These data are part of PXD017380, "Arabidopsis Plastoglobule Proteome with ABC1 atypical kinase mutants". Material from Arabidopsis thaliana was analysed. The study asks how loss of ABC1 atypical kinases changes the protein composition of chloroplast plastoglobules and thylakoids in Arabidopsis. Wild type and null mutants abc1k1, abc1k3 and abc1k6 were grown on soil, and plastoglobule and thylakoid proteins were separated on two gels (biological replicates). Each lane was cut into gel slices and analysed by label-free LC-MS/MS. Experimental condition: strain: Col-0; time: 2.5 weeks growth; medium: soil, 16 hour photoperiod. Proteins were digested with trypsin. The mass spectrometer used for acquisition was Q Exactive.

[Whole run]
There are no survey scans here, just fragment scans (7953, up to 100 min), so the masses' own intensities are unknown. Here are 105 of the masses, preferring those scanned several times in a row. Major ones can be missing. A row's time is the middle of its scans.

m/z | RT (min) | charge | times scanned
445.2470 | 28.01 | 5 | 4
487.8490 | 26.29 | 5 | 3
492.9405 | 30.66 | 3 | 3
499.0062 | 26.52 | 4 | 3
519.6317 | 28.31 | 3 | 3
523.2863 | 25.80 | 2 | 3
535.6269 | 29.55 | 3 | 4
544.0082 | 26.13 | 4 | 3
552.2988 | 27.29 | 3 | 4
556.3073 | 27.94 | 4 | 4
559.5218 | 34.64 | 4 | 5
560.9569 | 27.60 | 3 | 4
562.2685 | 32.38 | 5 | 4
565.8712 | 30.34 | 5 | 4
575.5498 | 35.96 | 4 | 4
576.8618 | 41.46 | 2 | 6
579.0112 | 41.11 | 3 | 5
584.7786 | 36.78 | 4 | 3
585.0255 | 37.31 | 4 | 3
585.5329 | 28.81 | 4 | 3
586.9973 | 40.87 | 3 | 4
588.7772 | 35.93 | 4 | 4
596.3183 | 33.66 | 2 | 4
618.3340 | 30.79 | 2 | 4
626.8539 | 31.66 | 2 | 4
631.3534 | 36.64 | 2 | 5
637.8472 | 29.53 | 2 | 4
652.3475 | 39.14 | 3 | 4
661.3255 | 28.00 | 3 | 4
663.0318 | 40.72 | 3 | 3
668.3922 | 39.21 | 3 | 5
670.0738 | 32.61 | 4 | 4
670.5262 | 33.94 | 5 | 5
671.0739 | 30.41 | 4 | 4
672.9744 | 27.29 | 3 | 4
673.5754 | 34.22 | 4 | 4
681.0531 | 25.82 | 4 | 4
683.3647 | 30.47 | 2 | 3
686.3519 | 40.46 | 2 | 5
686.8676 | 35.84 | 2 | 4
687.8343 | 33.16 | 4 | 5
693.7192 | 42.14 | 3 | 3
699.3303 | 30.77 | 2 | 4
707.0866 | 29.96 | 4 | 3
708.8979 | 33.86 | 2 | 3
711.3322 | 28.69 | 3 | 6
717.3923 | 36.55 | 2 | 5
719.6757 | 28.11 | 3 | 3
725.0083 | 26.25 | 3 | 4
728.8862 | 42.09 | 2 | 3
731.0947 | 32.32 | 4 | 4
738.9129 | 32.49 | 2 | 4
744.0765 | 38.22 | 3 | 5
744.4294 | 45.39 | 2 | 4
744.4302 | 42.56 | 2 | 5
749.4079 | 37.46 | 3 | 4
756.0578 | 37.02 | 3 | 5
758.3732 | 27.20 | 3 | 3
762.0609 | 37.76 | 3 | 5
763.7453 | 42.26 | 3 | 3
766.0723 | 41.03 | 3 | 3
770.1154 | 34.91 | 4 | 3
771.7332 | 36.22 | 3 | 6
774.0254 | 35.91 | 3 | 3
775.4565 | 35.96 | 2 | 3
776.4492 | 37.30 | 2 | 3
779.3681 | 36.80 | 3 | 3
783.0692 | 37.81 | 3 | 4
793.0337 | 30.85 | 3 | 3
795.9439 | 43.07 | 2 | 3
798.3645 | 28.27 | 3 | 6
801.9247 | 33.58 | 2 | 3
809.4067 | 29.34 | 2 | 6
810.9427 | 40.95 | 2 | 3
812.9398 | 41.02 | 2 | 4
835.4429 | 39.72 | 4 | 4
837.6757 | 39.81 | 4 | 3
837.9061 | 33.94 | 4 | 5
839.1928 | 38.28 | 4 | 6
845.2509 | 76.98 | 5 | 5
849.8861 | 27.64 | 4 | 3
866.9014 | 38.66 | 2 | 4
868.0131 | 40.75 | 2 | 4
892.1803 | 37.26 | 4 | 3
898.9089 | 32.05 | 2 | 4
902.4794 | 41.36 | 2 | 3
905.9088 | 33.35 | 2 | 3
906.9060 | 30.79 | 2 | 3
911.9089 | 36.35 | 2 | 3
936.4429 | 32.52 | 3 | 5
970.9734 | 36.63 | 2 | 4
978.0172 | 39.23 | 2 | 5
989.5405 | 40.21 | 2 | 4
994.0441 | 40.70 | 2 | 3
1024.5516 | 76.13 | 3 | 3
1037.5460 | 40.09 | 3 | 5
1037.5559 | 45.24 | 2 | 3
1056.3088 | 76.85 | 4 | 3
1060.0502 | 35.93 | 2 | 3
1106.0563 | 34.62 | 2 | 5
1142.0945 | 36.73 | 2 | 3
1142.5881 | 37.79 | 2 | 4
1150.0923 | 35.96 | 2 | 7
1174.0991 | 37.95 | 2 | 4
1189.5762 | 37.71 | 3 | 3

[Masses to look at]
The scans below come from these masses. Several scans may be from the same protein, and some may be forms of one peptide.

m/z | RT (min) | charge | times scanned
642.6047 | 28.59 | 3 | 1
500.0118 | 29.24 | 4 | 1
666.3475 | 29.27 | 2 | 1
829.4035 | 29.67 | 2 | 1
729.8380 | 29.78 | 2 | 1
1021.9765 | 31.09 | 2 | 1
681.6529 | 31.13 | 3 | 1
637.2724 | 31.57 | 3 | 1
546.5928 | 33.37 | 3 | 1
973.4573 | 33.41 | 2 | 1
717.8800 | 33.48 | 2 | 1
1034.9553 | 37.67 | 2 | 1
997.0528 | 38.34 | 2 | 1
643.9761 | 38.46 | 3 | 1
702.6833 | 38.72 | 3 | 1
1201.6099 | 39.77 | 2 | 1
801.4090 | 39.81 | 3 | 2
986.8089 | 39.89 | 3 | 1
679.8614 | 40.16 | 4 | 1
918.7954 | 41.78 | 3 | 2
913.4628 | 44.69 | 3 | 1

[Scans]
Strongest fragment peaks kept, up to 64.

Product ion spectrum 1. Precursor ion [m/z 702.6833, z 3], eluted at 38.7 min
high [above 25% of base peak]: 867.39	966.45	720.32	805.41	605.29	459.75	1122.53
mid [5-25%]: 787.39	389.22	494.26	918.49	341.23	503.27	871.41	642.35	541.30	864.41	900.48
Proposed sequence: AAVLENSADLGVVFDTDVDR 0.90
Source protein: phosphoglucomutase (alpha-D-glucose-1,6-bisphosphate-dependent) (AT9943_LOCUS5174, A0A7G2E3S3)
Assignments: 389.22 is y3 +VDR, 605.29 is y5 +TD, 720.32 is y6 +D, 867.39 is y7 +F, 966.45 is y8 +V, 1122.53 is y10 +GV, 871.41 is b9

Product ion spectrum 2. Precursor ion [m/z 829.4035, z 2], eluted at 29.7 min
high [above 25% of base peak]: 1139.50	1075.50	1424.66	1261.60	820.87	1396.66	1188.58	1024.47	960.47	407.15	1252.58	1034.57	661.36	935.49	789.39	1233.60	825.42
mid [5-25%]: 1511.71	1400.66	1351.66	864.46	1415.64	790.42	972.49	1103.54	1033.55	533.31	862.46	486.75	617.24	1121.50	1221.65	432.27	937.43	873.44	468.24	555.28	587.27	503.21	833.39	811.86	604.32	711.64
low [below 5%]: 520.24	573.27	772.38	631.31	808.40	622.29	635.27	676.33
Proposed sequence: TRPQQVDFMSAYSK 0.99
Source protein: phosphoglucomutase (alpha-D-glucose-1,6-bisphosphate-dependent) (AT9943_LOCUS5174, A0A7G2E3S3)
Assignments: 468.24 is y4, 555.28 is y5 +S, 833.39 is y7 +FM, 1400.66 is y12, 825.42 is b7, 972.49 is b8 +F, 486.75 is b8++, 1103.54 is b9 +M, 1261.60 is b11 +SA, 631.31 is b11++, 1424.66 is b12 +Y, 1511.71 is b13 +S, 808.40 is b7-NH3, 587.27 is b10-NH3++, 622.29 is b11-H2O++, 1233.60 is a11

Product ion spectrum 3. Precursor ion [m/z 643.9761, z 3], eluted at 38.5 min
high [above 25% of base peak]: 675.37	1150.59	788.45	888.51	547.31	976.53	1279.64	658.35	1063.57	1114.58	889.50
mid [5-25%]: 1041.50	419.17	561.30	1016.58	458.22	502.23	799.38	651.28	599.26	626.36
Proposed sequence: DFVSAMESSSTIQSEIAK 0.90
Source protein: Serine hydroxymethyltransferase 1, mitochondrial (SHM1, Q9SZJ5)
Assignments: 547.31 is y5, 675.37 is y6 +Q, 788.45 is y7 +I, 889.50 is y8 +T, 976.53 is y9 +S, 1063.57 is y10 +S, 1150.59 is y11 +S, 1279.64 is y12 +E, 651.28 is b6, 658.35 is y6-NH3, 502.23 is b5-H2O, 458.22 is int. IQSE

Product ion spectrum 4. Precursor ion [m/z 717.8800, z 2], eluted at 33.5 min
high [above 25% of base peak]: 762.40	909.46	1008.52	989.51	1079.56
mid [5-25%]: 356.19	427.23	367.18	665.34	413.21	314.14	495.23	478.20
Proposed sequence: INQAVFPGLQGGPH 0.90
Source protein: Serine hydroxymethyltransferase 1, mitochondrial (SHM1, Q9SZJ5) (or a close relative)
Assignments: 495.23 is y5, 665.34 is y7 +GL, 762.40 is y8 +P, 909.46 is y9 +F, 1008.52 is y10 +V, 1079.56 is y11 +A, 356.19 is b3 +INQ, 427.23 is b4 +A, 478.20 is y5-NH3, 413.21 is int. NQAV

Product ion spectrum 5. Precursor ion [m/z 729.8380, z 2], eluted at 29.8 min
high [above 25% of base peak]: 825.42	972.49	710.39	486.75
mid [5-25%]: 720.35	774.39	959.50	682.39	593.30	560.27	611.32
Relative to scan 2, this peptide measures about 199.13 Da lighter. Shared peaks include that scan's b7, b8 and b8++.
Proposed sequence: TRPQQVDFM(+15.99)SAY 0.85
Source protein: phosphoglucomutase (alpha-D-glucose-1,6-bisphosphate-dependent) (AT9943_LOCUS5174, A0A7G2E3S3)
Assignments: 611.32 is b5, 710.39 is b6 +V, 825.42 is b7 +D, 972.49 is b8 +F, 486.75 is b8++, 560.27 is b9++ +M(+15.99)

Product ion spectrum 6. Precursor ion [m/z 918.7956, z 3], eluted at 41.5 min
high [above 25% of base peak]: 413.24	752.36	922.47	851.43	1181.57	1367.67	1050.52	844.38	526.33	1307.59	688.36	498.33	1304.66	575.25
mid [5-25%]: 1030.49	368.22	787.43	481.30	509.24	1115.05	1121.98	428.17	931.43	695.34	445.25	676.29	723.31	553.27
Proposed sequence: GLELIPSENFTSVSVMQAVGSVM(+15.99)TNK 0.90
Source protein: Serine hydroxymethyltransferase 1, mitochondrial (SHM1, Q9SZJ5)
Assignments: 509.24 is y4, 695.34 is y6 +SV, 752.36 is y7 +G, 851.43 is y8 +V, 922.47 is y9 +A, 1050.52 is y10 +Q, 1181.57 is y11 +M, 1367.67 is y13 +SV, 413.24 is b4, 688.36 is y7-CH4SO, 787.43 is y8-CH4SO, 575.25 is int. PSENF, 676.29 is int. PSENFT

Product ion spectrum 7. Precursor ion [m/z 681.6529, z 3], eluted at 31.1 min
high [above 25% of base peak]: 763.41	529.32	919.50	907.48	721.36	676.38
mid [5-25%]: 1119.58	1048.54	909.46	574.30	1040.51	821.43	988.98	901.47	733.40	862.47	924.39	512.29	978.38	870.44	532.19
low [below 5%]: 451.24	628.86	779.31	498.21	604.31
Proposed sequence: TYNTNSDQAEGVSFPVASR 0.90
Source protein: Monofunctional riboflavin biosynthesis protein RIBA 2, chloroplastic (RIBA2, Q6NLQ7)
Assignments: 529.32 is y5, 676.38 is y6 +F, 763.41 is y7 +S, 862.47 is y8 +V, 919.50 is y9 +G, 1048.54 is y10 +E, 1119.58 is y11 +A, 924.39 is b8, 512.29 is y5-NH3, 901.47 is y9-H2O, 978.38 is b9-NH3

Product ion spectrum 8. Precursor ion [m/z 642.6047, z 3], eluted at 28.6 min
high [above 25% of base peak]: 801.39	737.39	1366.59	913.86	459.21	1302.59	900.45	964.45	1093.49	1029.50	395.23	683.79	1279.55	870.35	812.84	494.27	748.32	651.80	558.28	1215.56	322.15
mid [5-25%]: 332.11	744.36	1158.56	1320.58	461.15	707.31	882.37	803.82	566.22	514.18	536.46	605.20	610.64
Proposed sequence: VSDEESGEEYGWVHM(+15.99)R 0.99
Source protein: phosphoglucomutase (alpha-D-glucose-1,6-bisphosphate-dependent) (AT9943_LOCUS5174, A0A7G2E3S3)
Assignments: 322.15 is y2 +M(+15.99)R, 459.21 is y3 +H, 558.28 is y4 +V, 744.36 is y5 +W, 801.39 is y6 +G, 964.45 is y7 +Y, 1093.49 is y8 +E, 1279.55 is y10 +GE, 1366.59 is y11 +S, 683.79 is y11++, 748.32 is y12++ +E, 812.84 is y13++ +E, 870.35 is y14++ +D, 913.86 is y15++ +S, 900.45 is y7-CH4SO, 1215.56 is y10-CH4SO, 1302.59 is y11-CH4SO, 651.80 is y11-CH4SO++, 803.82 is y13-H2O++

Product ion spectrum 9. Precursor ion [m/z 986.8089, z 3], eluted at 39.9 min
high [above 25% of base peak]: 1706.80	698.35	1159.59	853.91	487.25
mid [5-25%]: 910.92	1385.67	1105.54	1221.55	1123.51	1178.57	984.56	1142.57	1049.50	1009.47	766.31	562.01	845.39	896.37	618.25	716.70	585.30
Proposed sequence: LGADTFGSLYLNPDGMFPNHIPNPENK 0.60
Source protein: phosphoglucomutase (alpha-D-glucose-1,6-bisphosphate-dependent) (AT9943_LOCUS5174, A0A7G2E3S3), if the peptide is right
Assignments: 487.25 is y4, 698.35 is y6 +PN, 1159.59 is y10, 1706.80 is y15, 853.91 is y15++, 910.92 is y16++ +N, 1105.54 is y19++ +LYL, 1142.57 is y10-NH3, 845.39 is y15-NH3++, 1385.67 is y25-H2O++

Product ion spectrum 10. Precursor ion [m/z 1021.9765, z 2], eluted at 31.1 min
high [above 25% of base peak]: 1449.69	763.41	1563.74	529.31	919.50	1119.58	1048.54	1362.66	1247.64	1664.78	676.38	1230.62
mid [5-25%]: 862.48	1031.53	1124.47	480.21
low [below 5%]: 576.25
The same neutral mass as scan 7, at another charge and at about the same time. The peaks in common include that scan's y5, y6, y7, y8, y9, y10 and y11.
Proposed sequence: TYNTNSDQAEGVSFPVASR 0.99
Source protein: Monofunctional riboflavin biosynthesis protein RIBA 2, chloroplastic (RIBA2, Q6NLQ7)
Assignments: 529.31 is y5, 676.38 is y6 +F, 763.41 is y7 +S, 862.48 is y8 +V, 919.50 is y9 +G, 1048.54 is y10 +E, 1119.58 is y11 +A, 1247.64 is y12 +Q, 1362.66 is y13 +D, 1449.69 is y14 +S, 1563.74 is y15 +N, 1664.78 is y16 +T, 480.21 is b4, 1124.47 is b10, 1031.53 is y10-NH3, 1230.62 is y12-NH3, 576.25 is b5-H2O

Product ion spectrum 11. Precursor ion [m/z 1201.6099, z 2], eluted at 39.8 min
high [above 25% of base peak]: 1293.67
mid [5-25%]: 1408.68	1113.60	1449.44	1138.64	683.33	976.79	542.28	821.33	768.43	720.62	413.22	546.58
Proposed sequence: QLNAPLEEVDPEIADIIEHEK 0.60
Source protein: Serine hydroxymethyltransferase 1, mitochondrial (SHM1, Q9SZJ5), if the peptide is right
Assignments: 413.22 is y3 +HEK, 768.43 is y6 +IIE, 1293.67 is y11, 1408.68 is y12 +D

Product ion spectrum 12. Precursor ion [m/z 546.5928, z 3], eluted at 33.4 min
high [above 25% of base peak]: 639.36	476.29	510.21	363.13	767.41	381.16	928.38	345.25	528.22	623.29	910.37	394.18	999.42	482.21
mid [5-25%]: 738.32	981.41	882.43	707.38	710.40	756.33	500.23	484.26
Proposed sequence: ENHFLDDGAYMVVK 0.99
Source protein: phosphoglucomutase (alpha-D-glucose-1,6-bisphosphate-dependent) (AT9943_LOCUS5174, A0A7G2E3S3)
Assignments: 345.25 is y3 +VVK, 476.29 is y4 +M, 639.36 is y5 +Y, 710.40 is y6 +A, 767.41 is y7 +G, 882.43 is y8 +D, 381.16 is b3 +ENH, 528.22 is b4 +F, 756.33 is b6 +LD, 928.38 is b8 +DG, 999.42 is b9 +A, 510.21 is b4-H2O, 623.29 is b5-H2O, 738.32 is b6-H2O, 910.37 is b8-H2O, 981.41 is b9-H2O, 500.23 is a4, 394.18 is int. YMV

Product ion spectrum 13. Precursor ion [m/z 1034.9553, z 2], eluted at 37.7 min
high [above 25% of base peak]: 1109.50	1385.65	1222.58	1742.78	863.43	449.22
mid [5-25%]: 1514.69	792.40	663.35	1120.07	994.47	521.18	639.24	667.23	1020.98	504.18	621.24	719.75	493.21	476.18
Proposed sequence: YYGGNEYIDMAETLC(+71.04)QK 0.75
Source protein: Serine hydroxymethyltransferase 1, mitochondrial (SHM1, Q9SZJ5) (or a close relative), if the peptide is right
Assignments: 449.22 is y3 +C(+71.04)QK, 663.35 is y5 +TL, 792.40 is y6 +E, 863.43 is y7 +A, 994.47 is y8 +M, 1109.50 is y9 +D, 1222.58 is y10 +I, 1385.65 is y11 +Y, 1514.69 is y12 +E, 1742.78 is y15 +GGN, 667.23 is b6-NH3

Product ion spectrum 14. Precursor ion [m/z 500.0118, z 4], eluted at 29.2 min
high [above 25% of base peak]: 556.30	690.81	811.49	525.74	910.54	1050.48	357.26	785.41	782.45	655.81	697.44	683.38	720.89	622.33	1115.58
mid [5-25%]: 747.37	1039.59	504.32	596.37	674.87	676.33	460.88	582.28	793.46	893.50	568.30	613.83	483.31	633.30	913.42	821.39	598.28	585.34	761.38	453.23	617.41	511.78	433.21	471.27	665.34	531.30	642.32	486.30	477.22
Proposed sequence: DSKPEDFNRPGHIFPLK 0.90
Source protein: Bifunctional riboflavin biosynthesis protein RIBA 1, chloroplastic (RIBA1, P47924)
Assignments: 504.32 is y4, 617.41 is y5 +I, 811.49 is y7 +GH, 720.89 is y12++, 785.41 is y13++ +E, 556.30 is y14+++ +P, 690.81 is b12++, 460.88 is b12+++, 747.37 is b13++ +I

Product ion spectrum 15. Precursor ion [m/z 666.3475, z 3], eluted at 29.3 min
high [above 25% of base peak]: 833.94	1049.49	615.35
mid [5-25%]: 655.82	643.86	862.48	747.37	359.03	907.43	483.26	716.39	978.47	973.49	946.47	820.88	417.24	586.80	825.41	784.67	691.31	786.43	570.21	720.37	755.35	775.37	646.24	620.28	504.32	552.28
Proposed sequence: DSKPEDFNRPGHIFPLK 0.60
Source protein: Bifunctional riboflavin biosynthesis protein RIBA 1, chloroplastic (RIBA1, P47924), if the peptide is right
Assignments: 504.32 is y4, 833.94 is y14++, 747.37 is b13++, 820.88 is b14++ +F, 825.41 is y14-NH3++

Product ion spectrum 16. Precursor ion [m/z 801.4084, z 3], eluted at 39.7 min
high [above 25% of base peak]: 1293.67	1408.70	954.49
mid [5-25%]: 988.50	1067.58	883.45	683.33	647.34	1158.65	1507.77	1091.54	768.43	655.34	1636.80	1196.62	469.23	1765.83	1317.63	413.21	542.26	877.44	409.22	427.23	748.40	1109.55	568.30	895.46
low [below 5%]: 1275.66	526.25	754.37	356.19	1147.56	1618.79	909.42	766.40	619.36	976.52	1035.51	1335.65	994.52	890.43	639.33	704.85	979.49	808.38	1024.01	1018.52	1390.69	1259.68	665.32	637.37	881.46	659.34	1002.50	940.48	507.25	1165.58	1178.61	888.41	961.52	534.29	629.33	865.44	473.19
Proposed sequence: QLNAPLEEVDPEIADIIEHEK 0.99
Source protein: Serine hydroxymethyltransferase 1, mitochondrial (SHM1, Q9SZJ5)
Assignments: 413.21 is y3 +HEK, 542.26 is y4 +E, 655.34 is y5 +I, 768.43 is y6 +I, 883.45 is y7 +D, 954.49 is y8 +A, 1067.58 is y9 +I, 534.29 is y9++, 1196.62 is y10 +E, 1293.67 is y11 +P, 647.34 is y11++, 1408.70 is y12 +D, 704.85 is y12++, 1507.77 is y13 +V, 1636.80 is y14 +E, 1765.83 is y15 +E, 988.50 is y17++ +PL, 1024.01 is y18++ +A, 356.19 is b3 +QLN, 427.23 is b4 +A, 637.37 is b6 +PL, 766.40 is b7 +E, 895.46 is b8 +E, 994.52 is b9 +V, 1109.55 is b10 +D, 1335.65 is b12 +PE, 865.44 is y7-H2O, 469.23 is y8-NH3++, 1178.61 is y10-H2O, 1275.66 is y11-H2O, 1390.69 is y12-H2O, 1618.79 is y14-H2O, 979.49 is y17-H2O++, 409.22 is b4-H2O, 507.25 is b5-NH3, 619.36 is b6-H2O, 748.40 is b7-H2O, 877.44 is b8-H2O, 976.52 is b9-H2O, 1091.54 is b10-H2O, 1317.63 is b12-H2O, 473.19 is int. EEVD, 526.25 is int. PEIAD, 568.30 is int. PLEEV, 639.33 is int. PEIADI, 683.33 is int. PLEEVD

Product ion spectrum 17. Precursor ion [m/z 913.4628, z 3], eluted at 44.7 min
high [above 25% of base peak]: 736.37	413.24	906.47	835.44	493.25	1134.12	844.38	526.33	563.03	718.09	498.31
Against scan 6, this peptide measures about 16.00 Da lighter. Shared peaks include scan 6's b4. Shifted by that mass: scan 6's y4 to 493.25, y7 to 736.37, y8 to 835.44, y9 to 906.47.
Proposed sequence: GLELIPSENFTSVSVMQAVGSVMTNK 0.60
Source protein: Serine hydroxymethyltransferase 1, mitochondrial (SHM1, Q9SZJ5), if the peptide is right
Assignments: 493.25 is y4, 736.37 is y7 +GSV, 835.44 is y8 +V, 906.47 is y9 +A, 413.24 is b4, 526.33 is b5 +I

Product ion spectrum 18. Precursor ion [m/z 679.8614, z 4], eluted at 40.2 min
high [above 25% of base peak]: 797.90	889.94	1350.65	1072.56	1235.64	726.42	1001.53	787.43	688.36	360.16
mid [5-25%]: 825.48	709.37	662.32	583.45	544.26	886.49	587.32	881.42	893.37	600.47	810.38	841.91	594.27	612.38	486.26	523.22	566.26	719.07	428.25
Proposed sequence: ISGLVAANVIPSPFDYADVVTTTTHK 0.99
Source protein: Serine hydroxymethyltransferase 1, mitochondrial (SHM1, Q9SZJ5)
Assignments: 486.26 is y4, 587.32 is y5 +T, 688.36 is y6 +T, 787.43 is y7 +V, 886.49 is y8 +V, 1001.53 is y9 +D, 1072.56 is y10 +A, 1235.64 is y11 +Y, 1350.65 is y12 +D, 797.90 is y14++ +PF, 889.94 is y16++ +PS, 612.38 is b7, 726.42 is b8 +N, 825.48 is b9 +V, 881.42 is y16-NH3++, 523.22 is int. PFDY

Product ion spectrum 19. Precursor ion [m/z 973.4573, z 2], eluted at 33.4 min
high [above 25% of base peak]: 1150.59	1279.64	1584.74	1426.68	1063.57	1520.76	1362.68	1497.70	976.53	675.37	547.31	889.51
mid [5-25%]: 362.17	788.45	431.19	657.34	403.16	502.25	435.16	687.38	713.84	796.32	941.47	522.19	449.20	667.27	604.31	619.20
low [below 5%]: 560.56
Relative to scan 3, this peptide measures about 15.99 Da heavier. Shared peaks include scan 3's y5, y6, y7, y8, y9, y10, y11 and y12. Moved by the same mass: that scan's b6 to 667.27.
Proposed sequence: DFVSAM(+15.99)ESSSTIQSEIAK 0.99
Source protein: Serine hydroxymethyltransferase 1, mitochondrial (SHM1, Q9SZJ5)
Assignments: 547.31 is y5, 675.37 is y6 +Q, 788.45 is y7 +I, 889.51 is y8 +T, 976.53 is y9 +S, 1063.57 is y10 +S, 1150.59 is y11 +S, 1279.64 is y12 +E, 1426.68 is y13 +M(+15.99), 713.84 is y13++, 1497.70 is y14 +A, 1584.74 is y15 +S, 362.17 is b3 +DFV, 449.20 is b4 +S, 667.27 is b6 +AM(+15.99), 796.32 is b7 +E, 1362.68 is y13-CH4SO, 431.19 is b4-H2O, 435.16 is int. SAM(+15.99)E

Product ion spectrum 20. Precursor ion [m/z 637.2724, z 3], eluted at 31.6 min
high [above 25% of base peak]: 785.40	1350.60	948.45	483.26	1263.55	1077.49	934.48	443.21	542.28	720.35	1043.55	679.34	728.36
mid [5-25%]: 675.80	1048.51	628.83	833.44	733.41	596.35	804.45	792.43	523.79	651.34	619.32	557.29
Against scan 8, this peptide measures about 16.00 Da lighter. Shifted by that mass: scan 8's y3 to 443.21, y4 to 542.28, y5 to 728.36, y6 to 785.40, y7 to 948.45.
Proposed sequence: VSDEESGEEYGWVHMR 0.99
Source protein: phosphoglucomutase (alpha-D-glucose-1,6-bisphosphate-dependent) (AT9943_LOCUS5174, A0A7G2E3S3)
Assignments: 443.21 is y3 +HMR, 542.28 is y4 +V, 728.36 is y5 +W, 785.40 is y6 +G, 948.45 is y7 +Y, 1077.49 is y8 +E, 1263.55 is y10 +GE, 1350.60 is y11 +S, 675.80 is y11++

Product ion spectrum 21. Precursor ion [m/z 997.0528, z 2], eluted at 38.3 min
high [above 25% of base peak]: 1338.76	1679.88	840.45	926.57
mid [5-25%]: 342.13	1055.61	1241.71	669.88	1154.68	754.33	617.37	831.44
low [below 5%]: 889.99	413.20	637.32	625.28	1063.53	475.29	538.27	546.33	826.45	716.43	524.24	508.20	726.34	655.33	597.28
Proposed sequence: LTVPDEPSVEPLVAASALGK 0.90
Source protein: Arginine--tRNA ligase, chloroplastic/mitochondrial (EMB1027, O23247)
Assignments: 475.29 is y5, 546.33 is y6 +A, 617.37 is y7 +A, 716.43 is y8 +V, 926.57 is y10 +PL, 1055.61 is y11 +E, 1154.68 is y12 +V, 1241.71 is y13 +S, 1338.76 is y14 +P, 669.88 is y14++, 1679.88 is y17 +PDE, 840.45 is y17++, 889.99 is y18++ +V, 655.33 is b6, 831.44 is y17-H2O++, 637.32 is b6-H2O, 342.13 is int. PDE, 625.28 is int. PDEPSV

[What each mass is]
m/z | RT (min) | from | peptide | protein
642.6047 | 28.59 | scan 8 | VSDEESGEEYGWVHM(+15.99)R | phosphoglucomutase (alpha-D-glucose-1,6-bisphosphate-dependent) (A0A7G2E3S3)
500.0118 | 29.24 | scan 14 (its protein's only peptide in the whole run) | DSKPEDFNRPGHIFPLK | RIBA1 (rests on one peptide)
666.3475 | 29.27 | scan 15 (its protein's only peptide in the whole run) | DSKPEDFNRPGHIFPLK (uncertain) | RIBA1, if the peptide is right (rests on one peptide)
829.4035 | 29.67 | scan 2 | TRPQQVDFMSAYSK | phosphoglucomutase (alpha-D-glucose-1,6-bisphosphate-dependent) (A0A7G2E3S3)
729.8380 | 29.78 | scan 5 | TRPQQVDFM(+15.99)SAY | phosphoglucomutase (alpha-D-glucose-1,6-bisphosphate-dependent) (A0A7G2E3S3)
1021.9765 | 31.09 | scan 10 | TYNTNSDQAEGVSFPVASR | RIBA2
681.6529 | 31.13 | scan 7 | TYNTNSDQAEGVSFPVASR | RIBA2
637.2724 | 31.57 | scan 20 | VSDEESGEEYGWVHMR | phosphoglucomutase (alpha-D-glucose-1,6-bisphosphate-dependent) (A0A7G2E3S3)
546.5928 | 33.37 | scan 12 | ENHFLDDGAYMVVK | phosphoglucomutase (alpha-D-glucose-1,6-bisphosphate-dependent) (A0A7G2E3S3)
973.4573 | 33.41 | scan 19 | DFVSAM(+15.99)ESSSTIQSEIAK | SHM1
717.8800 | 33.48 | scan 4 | INQAVFPGLQGGPH | SHM1 (or a close relative)
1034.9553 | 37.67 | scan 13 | YYGGNEYIDMAETLC(+71.04)QK (uncertain) | SHM1 (or a close relative), if the peptide is right
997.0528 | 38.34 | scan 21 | LTVPDEPSVEPLVAASALGK | EMB1027
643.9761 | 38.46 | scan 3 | DFVSAMESSSTIQSEIAK | SHM1
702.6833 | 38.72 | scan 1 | AAVLENSADLGVVFDTDVDR | phosphoglucomutase (alpha-D-glucose-1,6-bisphosphate-dependent) (A0A7G2E3S3)
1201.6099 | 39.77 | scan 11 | QLNAPLEEVDPEIADIIEHEK (uncertain) | SHM1, if the peptide is right
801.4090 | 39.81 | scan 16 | QLNAPLEEVDPEIADIIEHEK | SHM1
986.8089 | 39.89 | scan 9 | LGADTFGSLYLNPDGMFPNHIPNPENK (uncertain) | phosphoglucomutase (alpha-D-glucose-1,6-bisphosphate-dependent) (A0A7G2E3S3), if the peptide is right
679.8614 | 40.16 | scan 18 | ISGLVAANVIPSPFDYADVVTTTTHK | SHM1
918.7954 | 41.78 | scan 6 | GLELIPSENFTSVSVMQAVGSVM(+15.99)TNK | SHM1
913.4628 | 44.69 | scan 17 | GLELIPSENFTSVSVMQAVGSVMTNK (uncertain) | SHM1, if the peptide is right

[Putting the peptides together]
- Scans 1, 2, 5, 8, 12 and 20: 5 peptides of phosphoglucomutase (alpha-D-glucose-1,6-bisphosphate-dependent) (AT9943_LOCUS5174, A0A7G2E3S3). These scans cover residues 397-410, 489-508, 600-613 and 714-729 of its 783 residues. Scan 9 may belong here too.
- Scans 3, 4, 6, 16, 18 and 19: 5 peptides of Serine hydroxymethyltransferase 1, mitochondrial (SHM1, Q9SZJ5). These scans cover residues 50-70, 76-101, 261-286, 320-333 and 474-491 of its 517 residues. 1 of the peptides could also come from a close relative. Scans 11, 13 and 17 may belong here too.